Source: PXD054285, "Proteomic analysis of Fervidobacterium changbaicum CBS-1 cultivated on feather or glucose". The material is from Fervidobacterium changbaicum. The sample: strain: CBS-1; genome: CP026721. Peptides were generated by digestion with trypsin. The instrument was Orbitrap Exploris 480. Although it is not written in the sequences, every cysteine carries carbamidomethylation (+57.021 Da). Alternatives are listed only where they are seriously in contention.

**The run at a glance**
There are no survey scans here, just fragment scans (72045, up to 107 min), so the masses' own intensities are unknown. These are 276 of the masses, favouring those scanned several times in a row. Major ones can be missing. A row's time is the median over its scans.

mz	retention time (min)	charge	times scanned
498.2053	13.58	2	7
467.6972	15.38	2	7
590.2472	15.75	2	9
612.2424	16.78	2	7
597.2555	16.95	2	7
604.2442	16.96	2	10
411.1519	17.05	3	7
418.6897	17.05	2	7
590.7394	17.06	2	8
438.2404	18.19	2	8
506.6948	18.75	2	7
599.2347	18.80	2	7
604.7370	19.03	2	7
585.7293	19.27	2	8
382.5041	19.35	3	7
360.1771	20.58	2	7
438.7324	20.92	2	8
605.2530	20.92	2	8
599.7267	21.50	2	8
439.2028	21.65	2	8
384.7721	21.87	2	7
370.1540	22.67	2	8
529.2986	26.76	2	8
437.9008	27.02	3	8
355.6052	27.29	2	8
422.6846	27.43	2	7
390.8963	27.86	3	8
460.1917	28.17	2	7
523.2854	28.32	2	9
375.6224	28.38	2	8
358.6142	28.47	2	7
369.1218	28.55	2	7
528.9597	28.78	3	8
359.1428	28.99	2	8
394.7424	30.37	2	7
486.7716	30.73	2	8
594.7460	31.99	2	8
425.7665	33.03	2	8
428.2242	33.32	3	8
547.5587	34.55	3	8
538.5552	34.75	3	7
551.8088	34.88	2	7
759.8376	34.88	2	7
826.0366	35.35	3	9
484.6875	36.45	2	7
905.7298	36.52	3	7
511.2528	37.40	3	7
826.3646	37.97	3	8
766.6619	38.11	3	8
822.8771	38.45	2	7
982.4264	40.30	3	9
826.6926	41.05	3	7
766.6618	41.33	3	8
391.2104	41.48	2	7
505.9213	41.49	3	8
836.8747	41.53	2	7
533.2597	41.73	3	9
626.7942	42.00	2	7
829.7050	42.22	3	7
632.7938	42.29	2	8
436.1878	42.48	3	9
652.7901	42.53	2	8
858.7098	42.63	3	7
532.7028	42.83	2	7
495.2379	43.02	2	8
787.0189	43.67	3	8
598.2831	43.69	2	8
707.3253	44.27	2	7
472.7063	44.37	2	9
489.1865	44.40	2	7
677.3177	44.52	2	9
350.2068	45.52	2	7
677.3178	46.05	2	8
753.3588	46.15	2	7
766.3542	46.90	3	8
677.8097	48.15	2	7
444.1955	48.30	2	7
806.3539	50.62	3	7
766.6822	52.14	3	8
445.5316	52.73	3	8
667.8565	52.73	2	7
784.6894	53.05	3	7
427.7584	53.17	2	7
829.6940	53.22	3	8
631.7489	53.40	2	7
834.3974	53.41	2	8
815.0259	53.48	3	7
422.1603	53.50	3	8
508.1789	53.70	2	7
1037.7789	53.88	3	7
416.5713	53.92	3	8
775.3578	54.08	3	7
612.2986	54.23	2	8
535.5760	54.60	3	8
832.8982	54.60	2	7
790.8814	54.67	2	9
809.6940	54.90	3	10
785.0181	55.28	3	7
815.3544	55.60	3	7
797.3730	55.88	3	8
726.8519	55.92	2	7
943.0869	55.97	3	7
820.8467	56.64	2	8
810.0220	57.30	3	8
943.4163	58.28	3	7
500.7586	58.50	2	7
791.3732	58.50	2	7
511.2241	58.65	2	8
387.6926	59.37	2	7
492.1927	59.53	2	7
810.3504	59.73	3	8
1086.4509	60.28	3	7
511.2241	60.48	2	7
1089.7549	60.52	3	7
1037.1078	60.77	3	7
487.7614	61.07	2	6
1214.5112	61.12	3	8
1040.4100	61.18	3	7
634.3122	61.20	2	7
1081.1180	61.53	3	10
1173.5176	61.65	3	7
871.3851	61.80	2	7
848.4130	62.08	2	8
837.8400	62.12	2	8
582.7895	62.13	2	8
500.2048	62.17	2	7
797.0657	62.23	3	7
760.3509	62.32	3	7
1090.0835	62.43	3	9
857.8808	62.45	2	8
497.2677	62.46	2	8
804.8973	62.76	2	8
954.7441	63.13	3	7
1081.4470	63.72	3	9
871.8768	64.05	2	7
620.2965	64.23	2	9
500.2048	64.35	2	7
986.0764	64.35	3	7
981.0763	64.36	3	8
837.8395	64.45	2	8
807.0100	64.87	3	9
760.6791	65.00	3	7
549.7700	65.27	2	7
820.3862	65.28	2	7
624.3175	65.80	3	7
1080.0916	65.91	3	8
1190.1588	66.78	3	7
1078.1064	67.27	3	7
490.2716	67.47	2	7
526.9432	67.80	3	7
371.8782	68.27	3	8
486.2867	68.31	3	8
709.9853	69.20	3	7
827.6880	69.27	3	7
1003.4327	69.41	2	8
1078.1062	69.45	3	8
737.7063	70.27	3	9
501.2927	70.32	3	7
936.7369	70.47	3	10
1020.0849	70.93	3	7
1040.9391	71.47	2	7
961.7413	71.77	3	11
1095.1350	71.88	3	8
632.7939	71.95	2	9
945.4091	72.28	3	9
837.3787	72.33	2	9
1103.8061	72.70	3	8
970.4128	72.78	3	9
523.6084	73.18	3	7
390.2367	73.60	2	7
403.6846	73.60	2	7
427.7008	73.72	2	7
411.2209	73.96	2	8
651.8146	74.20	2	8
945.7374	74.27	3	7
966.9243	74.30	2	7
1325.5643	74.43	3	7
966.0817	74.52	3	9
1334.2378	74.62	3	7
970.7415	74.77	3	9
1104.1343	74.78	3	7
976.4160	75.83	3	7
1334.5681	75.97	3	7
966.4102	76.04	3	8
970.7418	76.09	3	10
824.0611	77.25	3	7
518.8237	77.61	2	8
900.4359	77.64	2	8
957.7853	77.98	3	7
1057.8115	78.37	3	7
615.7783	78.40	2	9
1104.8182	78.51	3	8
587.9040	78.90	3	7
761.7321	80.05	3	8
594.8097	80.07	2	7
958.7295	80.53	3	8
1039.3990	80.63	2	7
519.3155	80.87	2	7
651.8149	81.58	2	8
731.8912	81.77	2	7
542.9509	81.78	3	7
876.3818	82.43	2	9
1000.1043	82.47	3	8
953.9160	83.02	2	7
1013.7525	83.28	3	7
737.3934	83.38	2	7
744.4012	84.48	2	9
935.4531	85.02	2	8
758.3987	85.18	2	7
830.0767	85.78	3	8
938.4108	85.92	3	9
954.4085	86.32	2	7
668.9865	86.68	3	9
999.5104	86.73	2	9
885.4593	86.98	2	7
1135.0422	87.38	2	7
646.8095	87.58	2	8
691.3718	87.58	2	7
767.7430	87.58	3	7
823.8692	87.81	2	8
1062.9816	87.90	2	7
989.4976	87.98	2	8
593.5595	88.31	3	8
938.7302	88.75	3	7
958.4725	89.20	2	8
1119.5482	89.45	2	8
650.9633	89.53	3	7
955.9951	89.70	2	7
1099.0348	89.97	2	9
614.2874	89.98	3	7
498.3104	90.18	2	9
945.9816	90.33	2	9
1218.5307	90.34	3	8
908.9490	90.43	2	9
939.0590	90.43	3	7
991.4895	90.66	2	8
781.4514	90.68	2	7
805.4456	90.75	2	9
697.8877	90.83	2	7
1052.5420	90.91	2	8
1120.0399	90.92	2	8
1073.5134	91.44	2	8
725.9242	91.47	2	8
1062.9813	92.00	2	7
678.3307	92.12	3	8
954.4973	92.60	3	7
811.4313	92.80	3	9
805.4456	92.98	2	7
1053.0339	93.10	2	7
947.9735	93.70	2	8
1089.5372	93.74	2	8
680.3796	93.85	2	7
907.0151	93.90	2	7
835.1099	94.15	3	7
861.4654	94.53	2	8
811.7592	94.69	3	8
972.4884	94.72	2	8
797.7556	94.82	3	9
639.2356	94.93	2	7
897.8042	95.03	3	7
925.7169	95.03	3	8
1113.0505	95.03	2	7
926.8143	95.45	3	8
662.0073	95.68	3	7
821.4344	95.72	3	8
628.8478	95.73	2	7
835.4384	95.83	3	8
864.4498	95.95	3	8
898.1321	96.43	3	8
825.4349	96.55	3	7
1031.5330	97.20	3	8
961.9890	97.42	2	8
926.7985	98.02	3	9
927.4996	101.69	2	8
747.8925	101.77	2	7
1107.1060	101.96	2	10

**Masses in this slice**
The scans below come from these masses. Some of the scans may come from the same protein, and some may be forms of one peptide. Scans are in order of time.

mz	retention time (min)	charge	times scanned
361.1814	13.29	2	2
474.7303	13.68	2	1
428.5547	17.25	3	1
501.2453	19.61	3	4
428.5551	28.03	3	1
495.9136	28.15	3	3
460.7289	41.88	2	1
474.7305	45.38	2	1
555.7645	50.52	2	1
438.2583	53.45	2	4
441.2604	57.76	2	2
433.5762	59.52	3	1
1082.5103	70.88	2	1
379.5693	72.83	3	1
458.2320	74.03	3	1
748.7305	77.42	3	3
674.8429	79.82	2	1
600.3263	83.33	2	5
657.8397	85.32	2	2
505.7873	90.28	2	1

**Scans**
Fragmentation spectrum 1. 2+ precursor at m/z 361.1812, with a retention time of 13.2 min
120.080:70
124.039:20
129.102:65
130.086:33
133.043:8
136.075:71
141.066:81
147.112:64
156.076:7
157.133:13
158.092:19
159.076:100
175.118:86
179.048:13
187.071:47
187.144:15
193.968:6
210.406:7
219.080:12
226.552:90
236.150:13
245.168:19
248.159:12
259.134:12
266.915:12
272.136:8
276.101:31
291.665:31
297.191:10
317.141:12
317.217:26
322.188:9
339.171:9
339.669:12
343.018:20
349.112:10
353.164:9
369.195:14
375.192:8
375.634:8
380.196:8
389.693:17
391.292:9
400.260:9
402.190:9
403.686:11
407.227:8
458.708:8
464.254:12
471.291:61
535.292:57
Putative peptide: GEAM[Oxidation]GIK, probability 0.75; else other, probability 0.25
Protein: ABC transporter (CBS1_05975, A0ABX5QS53), if the peptide is right
Marked peaks: y(1)-H2O = 129.102, y(1)-NH3 = 130.086, y(1) = 147.112, a(2) = 159.076, b(2) = 187.071, int(AM[Oxidation]G) = 276.101, y(3) = 317.217, y(4) = 464.254, y(5)-CH4SO = 471.291, y(5) = 535.292

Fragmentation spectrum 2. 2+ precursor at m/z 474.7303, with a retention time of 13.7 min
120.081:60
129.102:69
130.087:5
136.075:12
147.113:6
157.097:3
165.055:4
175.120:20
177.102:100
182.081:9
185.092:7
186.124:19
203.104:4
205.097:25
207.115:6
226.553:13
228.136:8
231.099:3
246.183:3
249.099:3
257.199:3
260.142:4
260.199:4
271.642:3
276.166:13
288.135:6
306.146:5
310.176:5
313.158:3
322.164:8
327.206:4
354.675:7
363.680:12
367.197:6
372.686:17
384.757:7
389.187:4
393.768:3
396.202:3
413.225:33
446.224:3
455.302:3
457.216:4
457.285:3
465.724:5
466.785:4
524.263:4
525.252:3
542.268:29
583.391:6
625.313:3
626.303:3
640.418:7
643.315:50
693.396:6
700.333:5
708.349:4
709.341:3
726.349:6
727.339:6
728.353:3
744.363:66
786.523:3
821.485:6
Putative peptide: GFTTEHTR, probability 0.99
Protein: Bifunctional UDP-sugar hydrolase/5'-nucleotidase (CBS1_01430, A0ABX5QQ00)
Marked peaks: F immonium = 120.081, y(1) = 175.120, a(2) = 177.102, int(TT-H2O) = 185.092, int(TT) = 203.104, b(2) = 205.097, int(TE) = 231.099, y(2) = 276.166, b(3)-H2O = 288.135, b(3) = 306.146, y(5)-H2O²⁺ = 313.158, y(5)²⁺ = 322.164, y(6)-H2O²⁺ = 363.680, y(6)²⁺ = 372.686, y(3)-NH3 = 396.202, y(3) = 413.225, y(7)²⁺ = 446.224, p-H2O²⁺ = 465.724, y(4)-H2O = 524.263, y(4) = 542.268, y(5) = 643.315, y(6)-H2O = 726.349, y(6)-NH3 = 727.339, y(6) = 744.363

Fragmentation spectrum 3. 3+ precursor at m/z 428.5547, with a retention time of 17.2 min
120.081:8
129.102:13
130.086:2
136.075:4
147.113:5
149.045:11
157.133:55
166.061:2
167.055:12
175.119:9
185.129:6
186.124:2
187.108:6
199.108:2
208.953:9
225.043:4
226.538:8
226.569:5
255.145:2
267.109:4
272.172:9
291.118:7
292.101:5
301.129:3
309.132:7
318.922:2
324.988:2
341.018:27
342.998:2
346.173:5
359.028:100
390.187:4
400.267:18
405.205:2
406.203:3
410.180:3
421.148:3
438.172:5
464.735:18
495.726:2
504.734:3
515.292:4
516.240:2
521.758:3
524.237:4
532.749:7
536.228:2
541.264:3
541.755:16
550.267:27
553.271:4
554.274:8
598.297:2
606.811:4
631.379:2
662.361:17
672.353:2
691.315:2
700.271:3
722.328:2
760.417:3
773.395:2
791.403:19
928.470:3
Putative peptide: AIGNHEFDKPR, probability 0.99
Protein: Bifunctional UDP-sugar hydrolase/5'-nucleotidase (CBS1_01430, A0ABX5QQ00)
Marked peaks: F immonium = 120.081, a(2) = 157.133, y(1) = 175.119, b(2) = 185.129, y(2)-NH3 = 255.145, int(HE) = 267.109, y(2) = 272.172, int(GNH) = 309.132, y(3) = 400.267, int(GNHE) = 438.172, y(7)²⁺ = 464.735, y(4) = 515.292, y(8)²⁺ = 521.758, y(9)-H2O²⁺ = 541.264, y(9)-NH3²⁺ = 541.755, y(9)²⁺ = 550.267, y(10)-NH3²⁺ = 598.297, y(10)²⁺ = 606.811, y(5) = 662.361, y(6)-H2O = 773.395, y(6) = 791.403, y(7) = 928.470

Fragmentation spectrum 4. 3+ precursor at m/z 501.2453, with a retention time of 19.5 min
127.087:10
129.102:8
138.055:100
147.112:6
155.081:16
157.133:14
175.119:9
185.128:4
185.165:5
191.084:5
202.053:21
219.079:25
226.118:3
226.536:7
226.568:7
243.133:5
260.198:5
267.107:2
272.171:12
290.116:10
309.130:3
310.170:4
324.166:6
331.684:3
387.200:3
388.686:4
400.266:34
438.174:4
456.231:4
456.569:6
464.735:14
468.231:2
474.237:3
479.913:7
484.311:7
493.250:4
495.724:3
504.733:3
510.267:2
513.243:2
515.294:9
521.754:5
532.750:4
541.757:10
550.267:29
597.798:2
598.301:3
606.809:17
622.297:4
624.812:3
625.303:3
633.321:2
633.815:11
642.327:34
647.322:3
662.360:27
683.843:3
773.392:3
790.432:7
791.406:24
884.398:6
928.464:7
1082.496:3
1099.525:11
Against scan 3, the neutral mass is about 218.07 Da heavier. Recurring here: that scan's y(4), y(5), y(6), y(7), y(7)²⁺, y(8)²⁺, y(9)²⁺ and y(10)²⁺.
Putative peptide: AM[Oxidation]AIGNHEFDKPR, probability 0.99
Protein: Bifunctional UDP-sugar hydrolase/5'-nucleotidase (CBS1_01430, A0ABX5QQ00)
Marked peaks: b(2)-CH4SO = 155.081, int(AI-CO) = 157.133, y(1) = 175.119, int(AI) = 185.128, a(2) = 191.084, b(2) = 219.079, b(3)-CH4SO = 226.118, int(HE) = 267.107, y(2) = 272.171, b(3) = 290.116, int(GNH) = 309.130, y(5)²⁺ = 331.684, y(6)-H2O²⁺ = 387.200, y(3) = 400.266, int(GNHE) = 438.174, y(7)²⁺ = 464.735, p-CH4SO³⁺ = 479.913, b(6)-CH4SO = 510.267, y(8)-NH3²⁺ = 513.243, y(4) = 515.294, y(8)²⁺ = 521.754, y(9)-NH3²⁺ = 541.757, y(9)²⁺ = 550.267, y(10)-H2O²⁺ = 597.798, y(10)-NH3²⁺ = 598.301, y(10)²⁺ = 606.809, y(11)-H2O²⁺ = 633.321, y(11)-NH3²⁺ = 633.815, y(11)²⁺ = 642.327, b(7)-CH4SO = 647.322, y(5) = 662.360, y(6)-H2O = 773.392, y(6) = 791.406, y(7) = 928.464, y(9)-NH3 = 1082.496, y(9) = 1099.525

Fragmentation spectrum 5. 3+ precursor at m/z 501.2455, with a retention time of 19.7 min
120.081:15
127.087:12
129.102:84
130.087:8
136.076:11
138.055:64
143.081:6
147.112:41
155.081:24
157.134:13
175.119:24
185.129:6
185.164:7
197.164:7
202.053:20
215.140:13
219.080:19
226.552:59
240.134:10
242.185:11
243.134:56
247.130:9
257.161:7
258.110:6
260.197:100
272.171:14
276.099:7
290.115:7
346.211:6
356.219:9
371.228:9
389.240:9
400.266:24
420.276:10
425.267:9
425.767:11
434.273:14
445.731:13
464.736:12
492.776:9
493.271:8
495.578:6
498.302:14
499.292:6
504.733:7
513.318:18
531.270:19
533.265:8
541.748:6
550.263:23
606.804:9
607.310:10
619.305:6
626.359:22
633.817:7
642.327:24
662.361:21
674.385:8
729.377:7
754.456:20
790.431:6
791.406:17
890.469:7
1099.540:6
Same precursor as scan 4 and at about the same time. The peaks in common include that scan's y(3), y(5), y(6), y(7)²⁺, y(9), y(9)²⁺, y(10)²⁺ and y(11)²⁺.
Putative peptide: AM[Oxidation]AIGNHEFDKPR, probability 0.99
Protein: Bifunctional UDP-sugar hydrolase/5'-nucleotidase (CBS1_01430, A0ABX5QQ00)
Marked peaks: F immonium = 120.081, b(2)-CH4SO = 155.081, y(1) = 175.119, b(2) = 219.080, y(2) = 272.171, b(3) = 290.115, y(3) = 400.266, y(7)²⁺ = 464.736, p-NH3³⁺ = 495.578, y(9)-NH3²⁺ = 541.748, y(9)²⁺ = 550.263, y(10)²⁺ = 606.804, y(10)²⁺ isotope = 607.310, y(11)-NH3²⁺ = 633.817, y(11)²⁺ = 642.327, y(5) = 662.361, y(6) = 791.406, y(9) = 1099.540

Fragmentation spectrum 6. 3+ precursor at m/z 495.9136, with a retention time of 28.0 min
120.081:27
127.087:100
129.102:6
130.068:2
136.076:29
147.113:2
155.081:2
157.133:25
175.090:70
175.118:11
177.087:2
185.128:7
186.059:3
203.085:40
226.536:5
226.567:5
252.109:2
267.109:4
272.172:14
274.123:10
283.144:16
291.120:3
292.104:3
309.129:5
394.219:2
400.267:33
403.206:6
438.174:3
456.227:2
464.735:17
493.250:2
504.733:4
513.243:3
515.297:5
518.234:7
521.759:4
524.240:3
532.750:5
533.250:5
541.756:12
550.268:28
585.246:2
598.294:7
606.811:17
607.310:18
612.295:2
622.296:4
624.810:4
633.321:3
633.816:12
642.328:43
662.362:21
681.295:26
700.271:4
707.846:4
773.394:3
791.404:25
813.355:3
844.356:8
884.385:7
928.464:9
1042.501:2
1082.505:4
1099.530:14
Compared with scan 4, this peptide measures about 16.00 Da lighter. Recurring here: scan 4's y(6), y(7), y(7)²⁺, y(8)²⁺, y(9), y(9)²⁺, y(10)²⁺ and y(11)²⁺. Shifted by that mass: that scan's b(2) to 203.085, b(3) to 274.123.
Putative peptide: AMAIGNHEFDKPR, probability 0.99
Protein: Bifunctional UDP-sugar hydrolase/5'-nucleotidase (CBS1_01430, A0ABX5QQ00)
Marked peaks: F immonium = 120.081, int(AI-CO) = 157.133, a(2) = 175.090, y(1) = 175.118, int(AI) = 185.128, b(2) = 203.085, int(NH) = 252.109, int(HE) = 267.109, y(2) = 272.172, b(3) = 274.123, int(GNH) = 309.129, y(3) = 400.267, int(GNHE) = 438.174, y(7)-NH3²⁺ = 456.227, y(7)²⁺ = 464.735, y(8)-NH3²⁺ = 513.243, y(4) = 515.297, y(8)²⁺ = 521.759, y(9)-NH3²⁺ = 541.756, y(9)²⁺ = 550.268, y(10)-NH3²⁺ = 598.294, y(10)²⁺ = 606.811, y(10)²⁺ isotope = 607.310, y(11)-H2O²⁺ = 633.321, y(11)-NH3²⁺ = 633.816, y(11)²⁺ = 642.328, y(5) = 662.362, y(12)²⁺ = 707.846, y(6)-H2O = 773.394, y(6) = 791.404, y(7) = 928.464, y(8) = 1042.501, y(9)-NH3 = 1082.505, y(9) = 1099.530

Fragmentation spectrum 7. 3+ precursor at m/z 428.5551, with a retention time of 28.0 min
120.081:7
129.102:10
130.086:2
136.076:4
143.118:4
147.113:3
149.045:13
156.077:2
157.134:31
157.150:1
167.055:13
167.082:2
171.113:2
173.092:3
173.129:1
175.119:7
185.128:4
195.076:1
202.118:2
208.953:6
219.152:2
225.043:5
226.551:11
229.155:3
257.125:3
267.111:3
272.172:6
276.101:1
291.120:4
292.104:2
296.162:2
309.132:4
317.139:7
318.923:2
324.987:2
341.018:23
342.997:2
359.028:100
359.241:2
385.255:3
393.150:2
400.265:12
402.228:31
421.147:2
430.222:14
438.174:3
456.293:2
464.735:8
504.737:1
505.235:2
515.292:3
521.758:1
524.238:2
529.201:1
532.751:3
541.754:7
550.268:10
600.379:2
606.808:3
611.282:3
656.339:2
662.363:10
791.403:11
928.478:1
The same precursor as scan 3, but 11 min later. Shared peaks include that scan's y(3), y(4), y(5), y(6), y(7)²⁺, y(8)²⁺, y(9)²⁺ and y(10)²⁺.
Putative peptide: AIGNHEFDKPR, probability 0.99
Protein: Bifunctional UDP-sugar hydrolase/5'-nucleotidase (CBS1_01430, A0ABX5QQ00)
Marked peaks: F immonium = 120.081, a(2) = 157.134, y(1) = 175.119, b(2) = 185.128, y(2) = 272.172, int(GNH) = 309.132, y(3) = 400.265, int(GNHE) = 438.174, y(7)²⁺ = 464.735, y(4) = 515.292, y(8)²⁺ = 521.758, int(HEFD) = 529.201, y(9)-NH3²⁺ = 541.754, y(9)²⁺ = 550.268, y(10)²⁺ = 606.808, y(5) = 662.363, y(6) = 791.403

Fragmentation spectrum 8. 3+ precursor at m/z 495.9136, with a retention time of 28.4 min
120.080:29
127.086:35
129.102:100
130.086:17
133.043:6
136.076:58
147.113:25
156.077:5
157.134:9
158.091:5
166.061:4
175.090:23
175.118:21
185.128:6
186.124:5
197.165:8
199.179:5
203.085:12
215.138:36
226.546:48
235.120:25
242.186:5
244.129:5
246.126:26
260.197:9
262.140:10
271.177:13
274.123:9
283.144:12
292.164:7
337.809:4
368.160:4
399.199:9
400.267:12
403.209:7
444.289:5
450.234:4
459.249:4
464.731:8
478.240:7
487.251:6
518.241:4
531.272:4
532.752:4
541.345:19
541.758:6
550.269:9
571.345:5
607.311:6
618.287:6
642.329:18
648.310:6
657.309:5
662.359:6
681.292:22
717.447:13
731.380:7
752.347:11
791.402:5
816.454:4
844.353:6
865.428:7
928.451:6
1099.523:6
The same precursor as scan 6 and at about the same time. Shared peaks include scan 6's y(3), y(5), y(6), y(7), y(7)²⁺, y(9), y(9)²⁺ and y(11)²⁺.
Putative peptide: AMAIGNHEFDKPR, probability 0.99
Protein: Bifunctional UDP-sugar hydrolase/5'-nucleotidase (CBS1_01430, A0ABX5QQ00)
Marked peaks: F immonium = 120.080, y(1)-NH3 = 158.091, a(2) = 175.090, y(1) = 175.118, b(2) = 203.085, a(3) = 246.126, b(3) = 274.123, y(3) = 400.267, y(7)²⁺ = 464.731, y(9)-NH3²⁺ = 541.758, y(9)²⁺ = 550.269, y(11)²⁺ = 642.329, y(5) = 662.359, y(6) = 791.402, y(7) = 928.451, y(9) = 1099.523

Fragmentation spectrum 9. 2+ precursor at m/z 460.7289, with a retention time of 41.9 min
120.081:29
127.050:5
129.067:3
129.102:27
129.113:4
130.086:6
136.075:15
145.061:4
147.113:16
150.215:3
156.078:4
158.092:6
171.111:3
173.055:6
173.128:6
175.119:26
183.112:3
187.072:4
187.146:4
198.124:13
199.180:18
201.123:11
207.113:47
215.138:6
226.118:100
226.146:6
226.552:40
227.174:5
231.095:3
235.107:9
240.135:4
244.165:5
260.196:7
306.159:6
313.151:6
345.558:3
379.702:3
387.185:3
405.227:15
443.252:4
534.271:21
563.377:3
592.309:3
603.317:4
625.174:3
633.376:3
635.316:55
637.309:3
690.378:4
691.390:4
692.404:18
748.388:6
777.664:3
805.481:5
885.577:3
Putative peptide: GDITEVMR, probability 0.99
Protein: ABC transporter (CBS1_05975, A0ABX5QS53)
Marked peaks: R immonium = 129.113, a(2) = 145.061, y(1)-NH3 = 158.092, b(2) = 173.055, y(1) = 175.119, y(2) = 306.159, b(4) = 387.185, y(3) = 405.227, int(ITEV) = 443.252, y(4) = 534.271, y(5) = 635.316

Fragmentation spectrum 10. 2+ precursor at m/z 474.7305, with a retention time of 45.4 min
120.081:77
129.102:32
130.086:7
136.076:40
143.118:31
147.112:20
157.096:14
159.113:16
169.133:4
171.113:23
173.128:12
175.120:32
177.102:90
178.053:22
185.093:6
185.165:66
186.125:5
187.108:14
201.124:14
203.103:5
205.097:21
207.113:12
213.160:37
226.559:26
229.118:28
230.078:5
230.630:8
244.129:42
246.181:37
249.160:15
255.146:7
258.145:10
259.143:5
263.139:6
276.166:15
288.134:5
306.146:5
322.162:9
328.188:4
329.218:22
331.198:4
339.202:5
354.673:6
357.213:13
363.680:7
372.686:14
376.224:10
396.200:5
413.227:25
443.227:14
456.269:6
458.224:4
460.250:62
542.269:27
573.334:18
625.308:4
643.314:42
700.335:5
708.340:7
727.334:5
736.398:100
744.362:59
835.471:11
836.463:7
The same precursor as scan 2, but 32 min later. The peaks in common include that scan's y(1), y(2), y(3), y(4), y(5), y(5)²⁺, y(6) and y(6)²⁺.
Putative peptide: GFTTEHTR, probability 0.99
Protein: Bifunctional UDP-sugar hydrolase/5'-nucleotidase (CBS1_01430, A0ABX5QQ00)
Marked peaks: F immonium = 120.081, y(1) = 175.120, a(2) = 177.102, b(2) = 205.097, y(2)-NH3 = 259.143, y(2) = 276.166, b(3)-H2O = 288.134, b(3) = 306.146, y(5)²⁺ = 322.162, y(6)-H2O²⁺ = 363.680, y(6)²⁺ = 372.686, y(3)-NH3 = 396.200, y(3) = 413.227, y(4) = 542.269, y(5)-H2O = 625.308, y(5) = 643.314, y(6)-NH3 = 727.334, y(6) = 744.362

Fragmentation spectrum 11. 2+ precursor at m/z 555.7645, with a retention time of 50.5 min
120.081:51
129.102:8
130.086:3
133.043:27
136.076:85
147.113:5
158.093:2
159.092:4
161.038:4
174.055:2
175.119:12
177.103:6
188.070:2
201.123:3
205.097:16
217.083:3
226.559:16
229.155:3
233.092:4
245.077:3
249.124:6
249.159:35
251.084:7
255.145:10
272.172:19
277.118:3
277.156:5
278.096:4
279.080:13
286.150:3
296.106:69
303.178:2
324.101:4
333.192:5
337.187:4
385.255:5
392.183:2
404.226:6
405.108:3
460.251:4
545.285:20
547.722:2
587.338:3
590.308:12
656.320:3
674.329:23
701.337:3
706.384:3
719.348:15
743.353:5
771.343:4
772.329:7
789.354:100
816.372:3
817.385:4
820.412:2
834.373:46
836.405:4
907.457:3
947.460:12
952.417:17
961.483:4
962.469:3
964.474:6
Putative peptide: YLDEWTQR, probability 0.99
Protein: DegT/DnrJ/EryC1/StrS family aminotransferase (CBS1_10120, A0ABX5QUB5)
Marked peaks: Y immonium = 136.076, y(1)-NH3 = 158.093, W immonium = 159.092, y(1) = 175.119, a(2) = 249.159, b(2) = 277.156, y(2)-NH3 = 286.150, y(2) = 303.178, b(3) = 392.183, y(3) = 404.226, y(4) = 590.308, y(5)-H2O = 701.337, y(5) = 719.348, y(6)-H2O = 816.372, y(6) = 834.373, y(7) = 947.460

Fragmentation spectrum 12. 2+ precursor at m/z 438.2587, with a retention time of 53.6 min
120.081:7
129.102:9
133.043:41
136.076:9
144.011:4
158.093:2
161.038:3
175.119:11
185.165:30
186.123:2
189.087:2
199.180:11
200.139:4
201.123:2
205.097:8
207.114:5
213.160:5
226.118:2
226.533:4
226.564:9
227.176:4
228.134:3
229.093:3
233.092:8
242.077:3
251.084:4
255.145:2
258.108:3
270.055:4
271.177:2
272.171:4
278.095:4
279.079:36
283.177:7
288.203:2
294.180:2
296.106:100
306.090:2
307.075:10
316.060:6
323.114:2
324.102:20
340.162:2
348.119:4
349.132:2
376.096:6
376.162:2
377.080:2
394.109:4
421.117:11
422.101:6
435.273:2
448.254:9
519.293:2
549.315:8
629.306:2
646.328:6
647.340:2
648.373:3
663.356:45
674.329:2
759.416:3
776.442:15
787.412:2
Putative peptide: VLNNFLR, probability 0.99
Protein: ABC transporter (CBS1_05975, A0ABX5QS53)
Marked peaks: F immonium = 120.081, y(1)-NH3 = 158.093, y(1) = 175.119, a(2) = 185.165, b(2) = 213.160, y(2)-NH3 = 271.177, y(2) = 288.203, int(NNF) = 376.162, y(3) = 435.273, y(4) = 549.315, y(5)-NH3 = 646.328, y(5) = 663.356, y(6)-NH3 = 759.416, y(6) = 776.442

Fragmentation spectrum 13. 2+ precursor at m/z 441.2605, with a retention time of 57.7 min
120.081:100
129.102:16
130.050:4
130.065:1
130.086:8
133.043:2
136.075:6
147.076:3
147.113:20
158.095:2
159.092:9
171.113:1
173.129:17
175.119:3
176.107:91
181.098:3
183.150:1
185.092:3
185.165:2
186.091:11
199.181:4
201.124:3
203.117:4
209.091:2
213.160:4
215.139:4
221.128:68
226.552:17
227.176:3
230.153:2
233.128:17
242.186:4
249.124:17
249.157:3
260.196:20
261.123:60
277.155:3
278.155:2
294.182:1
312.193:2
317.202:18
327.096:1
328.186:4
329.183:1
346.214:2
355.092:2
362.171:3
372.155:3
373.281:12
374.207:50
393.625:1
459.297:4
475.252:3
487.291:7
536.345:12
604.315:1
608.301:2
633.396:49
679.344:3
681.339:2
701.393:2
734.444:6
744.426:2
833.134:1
Putative peptide: FTPYIIK, probability 0.99
Protein: Bifunctional UDP-sugar hydrolase/5'-nucleotidase (CBS1_01430, A0ABX5QQ00)
Marked peaks: F immonium = 120.081, y(1)-H2O = 129.102, y(1)-NH3 = 130.086, Y immonium = 136.075, y(1) = 147.113, int(II-CO) = 199.181, a(2) = 221.128, int(II) = 227.176, int(PY-CO) = 233.128, y(2)-H2O = 242.186, b(2) = 249.124, y(2) = 260.196, int(PY) = 261.123, int(YI) = 277.155, y(5)²⁺ = 317.202, int(TPY) = 362.171, y(3) = 373.281, int(PYI) = 374.207, int(TPYI) = 475.252, int(PYII) = 487.291, y(4) = 536.345, b(5)-H2O = 604.315, y(5) = 633.396, y(6) = 734.444

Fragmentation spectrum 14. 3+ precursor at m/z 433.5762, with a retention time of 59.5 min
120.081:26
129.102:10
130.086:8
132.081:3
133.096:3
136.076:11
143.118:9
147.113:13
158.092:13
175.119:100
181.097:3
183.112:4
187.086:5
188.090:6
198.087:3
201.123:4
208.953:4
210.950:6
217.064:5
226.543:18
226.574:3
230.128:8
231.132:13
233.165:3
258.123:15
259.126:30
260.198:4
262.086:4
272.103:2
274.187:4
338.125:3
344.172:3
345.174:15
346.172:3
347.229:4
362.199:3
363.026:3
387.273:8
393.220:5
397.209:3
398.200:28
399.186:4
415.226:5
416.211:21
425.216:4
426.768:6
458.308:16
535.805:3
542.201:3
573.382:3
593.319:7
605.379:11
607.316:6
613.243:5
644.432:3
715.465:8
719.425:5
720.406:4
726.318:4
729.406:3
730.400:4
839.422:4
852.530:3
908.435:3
Putative peptide: LDSMHAAILSIK, probability 0.90
Protein: DegT/DnrJ/EryC1/StrS family aminotransferase (CBS1_10120, A0ABX5QUB5)
Marked peaks: y(1)-H2O = 129.102, y(1)-NH3 = 130.086, y(1) = 147.113, a(2) = 201.123, y(2) = 260.198, y(3) = 347.229, y(8)²⁺ = 426.768, y(10)²⁺ = 535.805, y(11)²⁺ = 593.319, y(6) = 644.432, y(7) = 715.465, b(7) = 726.318, y(8) = 852.530

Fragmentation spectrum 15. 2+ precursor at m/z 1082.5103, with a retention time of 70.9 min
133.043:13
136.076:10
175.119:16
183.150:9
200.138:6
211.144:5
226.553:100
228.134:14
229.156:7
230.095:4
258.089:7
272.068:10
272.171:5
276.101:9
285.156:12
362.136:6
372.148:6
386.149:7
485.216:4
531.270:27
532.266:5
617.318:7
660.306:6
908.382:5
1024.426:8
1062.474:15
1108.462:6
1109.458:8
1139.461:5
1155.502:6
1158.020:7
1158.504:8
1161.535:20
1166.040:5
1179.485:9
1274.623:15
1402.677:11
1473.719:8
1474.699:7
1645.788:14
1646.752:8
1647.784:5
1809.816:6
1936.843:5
Putative peptide: NLGAYGDAGAIVTNDDELAER, probability 0.99
Protein: DegT/DnrJ/EryC1/StrS family aminotransferase (CBS1_10120, A0ABX5QUB5)
Marked peaks: Y immonium = 136.076, y(1) = 175.119, a(2) = 200.138, b(2) = 228.134, b(3) = 285.156, y(5) = 617.318, y(9) = 1062.474, y(10) = 1161.535, y(11) = 1274.623, y(13) = 1402.677, y(14) = 1473.719

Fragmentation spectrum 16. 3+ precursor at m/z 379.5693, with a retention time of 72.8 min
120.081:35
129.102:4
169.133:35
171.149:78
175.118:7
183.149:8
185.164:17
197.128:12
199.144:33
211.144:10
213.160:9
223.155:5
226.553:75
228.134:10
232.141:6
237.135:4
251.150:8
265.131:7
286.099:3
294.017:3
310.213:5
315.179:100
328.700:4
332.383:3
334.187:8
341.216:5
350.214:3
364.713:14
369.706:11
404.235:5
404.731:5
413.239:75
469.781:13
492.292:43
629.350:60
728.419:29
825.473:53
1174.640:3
Putative peptide: VVIPVHLFGR, probability 0.99
Protein: DegT/DnrJ/EryC1/StrS family aminotransferase (CBS1_10120, A0ABX5QUB5)
Marked peaks: F immonium = 120.081, int(PV-CO) = 169.133, a(2) = 171.149, y(1) = 175.118, int(IP-CO) = 183.149, int(VI-CO) = 185.164, int(PV) = 197.128, b(2) = 199.144, int(IP) = 211.144, int(VI) = 213.160, int(HL-CO) = 223.155, y(2) = 232.141, int(VH) = 237.135, int(HL) = 251.150, int(VIP) = 310.213, y(5)²⁺ = 315.179, int(PVH) = 334.187, y(6)²⁺ = 364.713, y(7)-NH3²⁺ = 404.731, y(7)²⁺ = 413.239, y(8)²⁺ = 469.781, y(4) = 492.292, y(5) = 629.350, y(6) = 728.419, y(7) = 825.473

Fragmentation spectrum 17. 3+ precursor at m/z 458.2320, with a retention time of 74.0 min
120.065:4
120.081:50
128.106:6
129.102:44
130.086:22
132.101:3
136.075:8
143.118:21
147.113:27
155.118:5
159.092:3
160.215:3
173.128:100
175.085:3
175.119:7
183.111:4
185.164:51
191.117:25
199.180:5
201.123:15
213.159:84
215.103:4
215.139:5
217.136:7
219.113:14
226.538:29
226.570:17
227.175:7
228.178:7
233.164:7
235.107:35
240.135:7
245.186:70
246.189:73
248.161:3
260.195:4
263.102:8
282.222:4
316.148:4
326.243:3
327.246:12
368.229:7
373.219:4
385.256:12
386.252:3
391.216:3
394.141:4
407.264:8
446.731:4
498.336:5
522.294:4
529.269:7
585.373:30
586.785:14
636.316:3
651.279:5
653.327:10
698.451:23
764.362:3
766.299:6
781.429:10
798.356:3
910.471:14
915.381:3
Putative peptide: TVDFEKMDFLK, probability 0.99
Protein: DegT/DnrJ/EryC1/StrS family aminotransferase (CBS1_10120, A0ABX5QUB5)
Marked peaks: F immonium = 120.081, y(1)-H2O = 129.102, y(1)-NH3 = 130.086, y(1) = 147.113, a(2) = 173.128, b(2)-H2O = 183.111, b(2) = 201.123, y(2) = 260.195, b(3) = 316.148, y(6)²⁺ = 391.216, int(MDF) = 394.141, y(3) = 407.264, y(7)-H2O²⁺ = 446.731, y(4) = 522.294, y(8)²⁺ = 529.269, y(9)²⁺ = 586.785, y(10)²⁺ = 636.316, y(5) = 653.327, y(6) = 781.429, y(7) = 910.471

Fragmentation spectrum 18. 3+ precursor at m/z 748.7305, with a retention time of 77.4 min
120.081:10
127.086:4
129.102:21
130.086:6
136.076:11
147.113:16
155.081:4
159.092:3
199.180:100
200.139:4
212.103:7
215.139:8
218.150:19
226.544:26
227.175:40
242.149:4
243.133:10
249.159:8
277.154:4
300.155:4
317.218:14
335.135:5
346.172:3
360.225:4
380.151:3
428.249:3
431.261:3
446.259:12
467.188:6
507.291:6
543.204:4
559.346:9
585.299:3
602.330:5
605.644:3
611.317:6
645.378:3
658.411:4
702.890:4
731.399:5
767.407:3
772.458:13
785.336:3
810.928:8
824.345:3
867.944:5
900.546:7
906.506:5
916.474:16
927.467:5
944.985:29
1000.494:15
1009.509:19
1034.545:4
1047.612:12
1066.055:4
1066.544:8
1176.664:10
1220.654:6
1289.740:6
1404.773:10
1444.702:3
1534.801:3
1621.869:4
Putative peptide: ILEGPNSEDLEFKNVIEVAK, probability 0.99
Protein: Bifunctional UDP-sugar hydrolase/5'-nucleotidase (CBS1_01430, A0ABX5QQ00)
Marked peaks: F immonium = 120.081, int(GP-CO) = 127.086, y(1)-H2O = 129.102, y(1)-NH3 = 130.086, y(1) = 147.113, int(GP) = 155.081, a(2) = 199.180, y(2)-H2O = 200.139, int(PN) = 212.103, int(LE-CO) = 215.139, y(2) = 218.150, b(2) = 227.175, int(LE) = 243.133, int(LEG) = 300.155, y(3) = 317.218, y(4)-H2O = 428.249, y(4) = 446.259, int(PNSED) = 543.204, y(5) = 559.346, y(11)²⁺ = 645.378, y(6) = 658.411, y(12)²⁺ = 702.890, y(13)²⁺ = 767.407, y(7) = 772.458, y(14)²⁺ = 810.928, y(15)²⁺ = 867.944, y(8) = 900.546, y(16)²⁺ = 916.474, y(17)²⁺ = 944.985, y(18)-H2O²⁺ = 1000.494, y(18)²⁺ = 1009.509, y(9) = 1047.612, y(19)²⁺ = 1066.055, y(10) = 1176.664, y(11) = 1289.740, y(12) = 1404.773

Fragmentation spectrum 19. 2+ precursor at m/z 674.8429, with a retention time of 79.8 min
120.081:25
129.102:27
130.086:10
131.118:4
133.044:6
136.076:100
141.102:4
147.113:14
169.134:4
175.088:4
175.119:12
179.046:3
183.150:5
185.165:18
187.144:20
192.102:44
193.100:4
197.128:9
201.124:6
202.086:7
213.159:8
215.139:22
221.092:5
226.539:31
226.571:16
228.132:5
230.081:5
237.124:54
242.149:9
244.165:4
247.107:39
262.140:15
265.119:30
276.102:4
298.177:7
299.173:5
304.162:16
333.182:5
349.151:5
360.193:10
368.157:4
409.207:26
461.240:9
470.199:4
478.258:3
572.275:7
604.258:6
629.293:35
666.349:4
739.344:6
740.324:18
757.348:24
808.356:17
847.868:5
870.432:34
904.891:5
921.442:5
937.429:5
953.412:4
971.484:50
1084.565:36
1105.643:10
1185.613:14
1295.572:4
Putative peptide: YTLTLQGYFDK, probability 0.99
Protein: ABC transporter (CBS1_05975, A0ABX5QS53)
Marked peaks: F immonium = 120.081, y(1)-H2O = 129.102, y(1)-NH3 = 130.086, Y immonium = 136.076, y(1) = 147.113, int(TL-CO) = 187.144, int(TL-H2O) = 197.128, int(TL) = 215.139, int(GY) = 221.092, a(2) = 237.124, int(LQ) = 242.149, b(2)-H2O = 247.107, y(2) = 262.140, b(2) = 265.119, int(LQG) = 299.173, int(QGY) = 349.151, b(3)-H2O = 360.193, y(3) = 409.207, b(4)-H2O = 461.240, y(4) = 572.275, y(5) = 629.293, y(6)-H2O = 739.344, y(6)-NH3 = 740.324, y(6) = 757.348, y(7) = 870.432, y(8) = 971.484, y(9) = 1084.565, y(10) = 1185.613

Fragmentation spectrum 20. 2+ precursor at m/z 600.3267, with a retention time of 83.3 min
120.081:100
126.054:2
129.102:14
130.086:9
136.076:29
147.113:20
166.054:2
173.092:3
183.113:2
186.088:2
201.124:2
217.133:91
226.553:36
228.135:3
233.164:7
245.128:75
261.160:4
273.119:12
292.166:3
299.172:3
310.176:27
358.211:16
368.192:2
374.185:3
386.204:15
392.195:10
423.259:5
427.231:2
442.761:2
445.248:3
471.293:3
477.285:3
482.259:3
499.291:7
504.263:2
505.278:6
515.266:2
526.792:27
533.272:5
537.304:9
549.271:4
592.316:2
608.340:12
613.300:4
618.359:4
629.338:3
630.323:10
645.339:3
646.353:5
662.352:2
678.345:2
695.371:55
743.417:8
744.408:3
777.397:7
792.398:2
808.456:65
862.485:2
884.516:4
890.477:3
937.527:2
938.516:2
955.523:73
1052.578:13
Putative peptide: FPFLSANIYK, probability 0.99
Protein: Bifunctional UDP-sugar hydrolase/5'-nucleotidase (CBS1_01430, A0ABX5QQ00)
Marked peaks: F immonium = 120.081, y(1)-H2O = 129.102, y(1)-NH3 = 130.086, Y immonium = 136.076, y(1) = 147.113, int(LS-H2O) = 183.113, int(AN) = 186.088, int(LS) = 201.124, a(2) = 217.133, int(NI) = 228.135, int(FL-CO) = 233.164, b(2) = 245.128, int(FL) = 261.160, int(SAN) = 273.119, y(2)-H2O = 292.166, int(ANI) = 299.172, y(2) = 310.176, int(PFL) = 358.211, b(3)-H2O = 374.185, int(LSAN) = 386.204, b(3) = 392.195, y(3) = 423.259, int(PFLS) = 445.248, a(4) = 477.285, b(4) = 505.278, y(9)²⁺ = 526.792, y(4) = 537.304, b(5) = 592.316, y(5) = 608.340, int(PFLSAN) = 630.323, b(6)-H2O = 645.339, y(6)-NH3 = 678.345, y(6) = 695.371, b(7) = 777.397, y(7) = 808.456, a(8) = 862.485, b(8) = 890.477, y(8) = 955.523, y(9) = 1052.578

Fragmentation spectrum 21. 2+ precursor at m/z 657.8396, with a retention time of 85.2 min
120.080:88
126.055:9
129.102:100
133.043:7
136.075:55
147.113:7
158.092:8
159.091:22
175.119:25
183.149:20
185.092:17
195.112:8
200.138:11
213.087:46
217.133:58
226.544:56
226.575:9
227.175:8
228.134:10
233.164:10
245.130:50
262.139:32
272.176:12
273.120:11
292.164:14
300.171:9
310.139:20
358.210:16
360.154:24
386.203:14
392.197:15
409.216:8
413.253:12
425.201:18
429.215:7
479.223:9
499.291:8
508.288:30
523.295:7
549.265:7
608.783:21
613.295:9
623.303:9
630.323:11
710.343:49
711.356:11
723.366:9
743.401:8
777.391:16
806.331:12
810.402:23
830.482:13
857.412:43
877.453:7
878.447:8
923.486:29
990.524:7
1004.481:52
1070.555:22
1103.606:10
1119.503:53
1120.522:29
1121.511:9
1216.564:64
Against scan 20, the neutral mass is about 115.03 Da heavier. Shared peaks include that scan's b(2), b(3) and b(7). Shifted by that mass: that scan's y(1) to 262.139 (y(2) here), y(2) to 425.201 (y(3) here), y(5) to 723.366 (y(6) here), y(6) to 810.402 (y(7) here), y(7) to 923.486 (y(8) here).
Putative peptide: FPFLSANIYKD, probability 0.99
Protein: Bifunctional UDP-sugar hydrolase/5'-nucleotidase (CBS1_01430, A0ABX5QQ00)
Marked peaks: F immonium = 120.080, Y immonium = 136.075, a(2) = 217.133, b(2) = 245.130, y(2) = 262.139, int(SAN) = 273.120, int(PFL) = 358.210, int(LSAN) = 386.203, b(3) = 392.197, y(3) = 425.201, int(PFLSAN) = 630.323, y(6) = 723.366, b(7) = 777.391, y(7) = 810.402, y(8) = 923.486, y(9) = 1070.555

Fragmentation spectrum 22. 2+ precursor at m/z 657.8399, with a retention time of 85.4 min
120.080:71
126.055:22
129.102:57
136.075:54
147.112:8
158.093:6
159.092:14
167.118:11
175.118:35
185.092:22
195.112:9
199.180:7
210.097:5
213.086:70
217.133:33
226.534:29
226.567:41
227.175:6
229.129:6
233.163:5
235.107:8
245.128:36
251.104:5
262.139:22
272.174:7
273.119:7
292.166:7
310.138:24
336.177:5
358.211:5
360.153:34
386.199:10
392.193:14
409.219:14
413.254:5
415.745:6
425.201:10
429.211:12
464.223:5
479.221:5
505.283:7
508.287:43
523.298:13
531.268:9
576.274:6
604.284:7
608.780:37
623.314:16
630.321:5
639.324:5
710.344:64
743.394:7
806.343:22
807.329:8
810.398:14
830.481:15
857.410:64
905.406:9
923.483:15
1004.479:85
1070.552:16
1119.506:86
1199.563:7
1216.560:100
Same precursor as scan 21 and at about the same time. Recurring here: that scan's b(2), b(3), y(2), y(3), y(7), y(8) and y(9).
Putative peptide: FPFLSANIYKD, probability 0.75; else other, probability 0.25
Protein: Bifunctional UDP-sugar hydrolase/5'-nucleotidase (CBS1_01430, A0ABX5QQ00), if the peptide is right
Marked peaks: F immonium = 120.080, Y immonium = 136.075, a(2) = 217.133, b(2) = 245.128, y(2) = 262.139, int(SAN) = 273.119, int(PFL) = 358.211, b(3) = 392.193, y(3) = 425.201, b(4) = 505.283, int(PFLSAN) = 630.321, y(7) = 810.398, y(8) = 923.483, y(9) = 1070.552

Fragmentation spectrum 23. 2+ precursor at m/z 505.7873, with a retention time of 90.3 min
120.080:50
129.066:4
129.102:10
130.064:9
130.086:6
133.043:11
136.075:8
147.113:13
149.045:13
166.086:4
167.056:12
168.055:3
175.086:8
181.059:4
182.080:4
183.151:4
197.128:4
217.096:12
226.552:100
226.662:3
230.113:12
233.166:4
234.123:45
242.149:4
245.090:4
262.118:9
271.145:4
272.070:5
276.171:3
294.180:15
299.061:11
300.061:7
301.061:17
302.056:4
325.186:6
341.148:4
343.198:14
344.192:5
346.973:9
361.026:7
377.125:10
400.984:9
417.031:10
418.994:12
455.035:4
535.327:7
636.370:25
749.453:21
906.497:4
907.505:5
Putative peptide: NFLTQIFK, probability 0.90
Protein: ABC transporter (CBS1_05975, A0ABX5QS53)
Marked peaks: F immonium = 120.080, y(1)-H2O = 129.102, y(1)-NH3 = 130.086, y(1) = 147.113, a(2) = 234.123, b(2)-NH3 = 245.090, b(2) = 262.118, y(2)-H2O = 276.171, y(2) = 294.180, int(LTQ-H2O) = 325.186, int(LTQ) = 343.198, y(4) = 535.327, y(5) = 636.370, y(6) = 749.453

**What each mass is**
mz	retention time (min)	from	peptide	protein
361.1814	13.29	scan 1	GEAM[Oxidation]GIK (uncertain)	ABC transporter (A0ABX5QS53), if the peptide is right
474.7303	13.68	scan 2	GFTTEHTR	Bifunctional UDP-sugar hydrolase/5'-nucleotidase (A0ABX5QQ00)
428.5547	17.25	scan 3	AIGNHEFDKPR	Bifunctional UDP-sugar hydrolase/5'-nucleotidase (A0ABX5QQ00)
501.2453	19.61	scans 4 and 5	AM[Oxidation]AIGNHEFDKPR	Bifunctional UDP-sugar hydrolase/5'-nucleotidase (A0ABX5QQ00)
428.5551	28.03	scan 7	AIGNHEFDKPR	Bifunctional UDP-sugar hydrolase/5'-nucleotidase (A0ABX5QQ00)
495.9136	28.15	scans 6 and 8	AMAIGNHEFDKPR	Bifunctional UDP-sugar hydrolase/5'-nucleotidase (A0ABX5QQ00)
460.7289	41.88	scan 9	GDITEVMR	ABC transporter (A0ABX5QS53)
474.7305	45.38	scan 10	GFTTEHTR	Bifunctional UDP-sugar hydrolase/5'-nucleotidase (A0ABX5QQ00)
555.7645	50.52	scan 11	YLDEWTQR	DegT/DnrJ/EryC1/StrS family aminotransferase (A0ABX5QUB5)
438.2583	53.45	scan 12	VLNNFLR	ABC transporter (A0ABX5QS53)
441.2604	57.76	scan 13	FTPYIIK	Bifunctional UDP-sugar hydrolase/5'-nucleotidase (A0ABX5QQ00)
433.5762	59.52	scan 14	LDSMHAAILSIK	DegT/DnrJ/EryC1/StrS family aminotransferase (A0ABX5QUB5)
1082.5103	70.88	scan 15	NLGAYGDAGAIVTNDDELAER	DegT/DnrJ/EryC1/StrS family aminotransferase (A0ABX5QUB5)
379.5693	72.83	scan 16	VVIPVHLFGR	DegT/DnrJ/EryC1/StrS family aminotransferase (A0ABX5QUB5)
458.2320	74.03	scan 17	TVDFEKMDFLK	DegT/DnrJ/EryC1/StrS family aminotransferase (A0ABX5QUB5)
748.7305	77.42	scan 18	ILEGPNSEDLEFKNVIEVAK	Bifunctional UDP-sugar hydrolase/5'-nucleotidase (A0ABX5QQ00)
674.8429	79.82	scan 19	YTLTLQGYFDK	ABC transporter (A0ABX5QS53)
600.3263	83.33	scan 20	FPFLSANIYK	Bifunctional UDP-sugar hydrolase/5'-nucleotidase (A0ABX5QQ00)
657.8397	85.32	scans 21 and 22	FPFLSANIYKD	Bifunctional UDP-sugar hydrolase/5'-nucleotidase (A0ABX5QQ00)
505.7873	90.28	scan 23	NFLTQIFK	ABC transporter (A0ABX5QS53)

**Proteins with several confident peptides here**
- Scans 2, 3, 4, 5, 6, 7, 8, 10, 13, 18, 20 and 21: 7 peptides of Bifunctional UDP-sugar hydrolase/5'-nucleotidase (CBS1_01430, A0ABX5QQ00). These scans cover residues 98-110, 122-132, 137-143 and 154-181 of its 508 residues. Scan 22 may belong here too.
- Scans 9, 12, 19 and 23: 4 peptides of ABC transporter (CBS1_05975, A0ABX5QS53). These scans cover residues 9-16, 172-189 and 327-334 of its 354 residues. Scan 1 may belong here too.
- Scans 11, 14, 15, 16 and 17: 5 peptides of DegT/DnrJ/EryC1/StrS family aminotransferase (CBS1_10120, A0ABX5QUB5). These scans cover residues 127-147, 191-211, 235-246 and 249-256 of its 376 residues.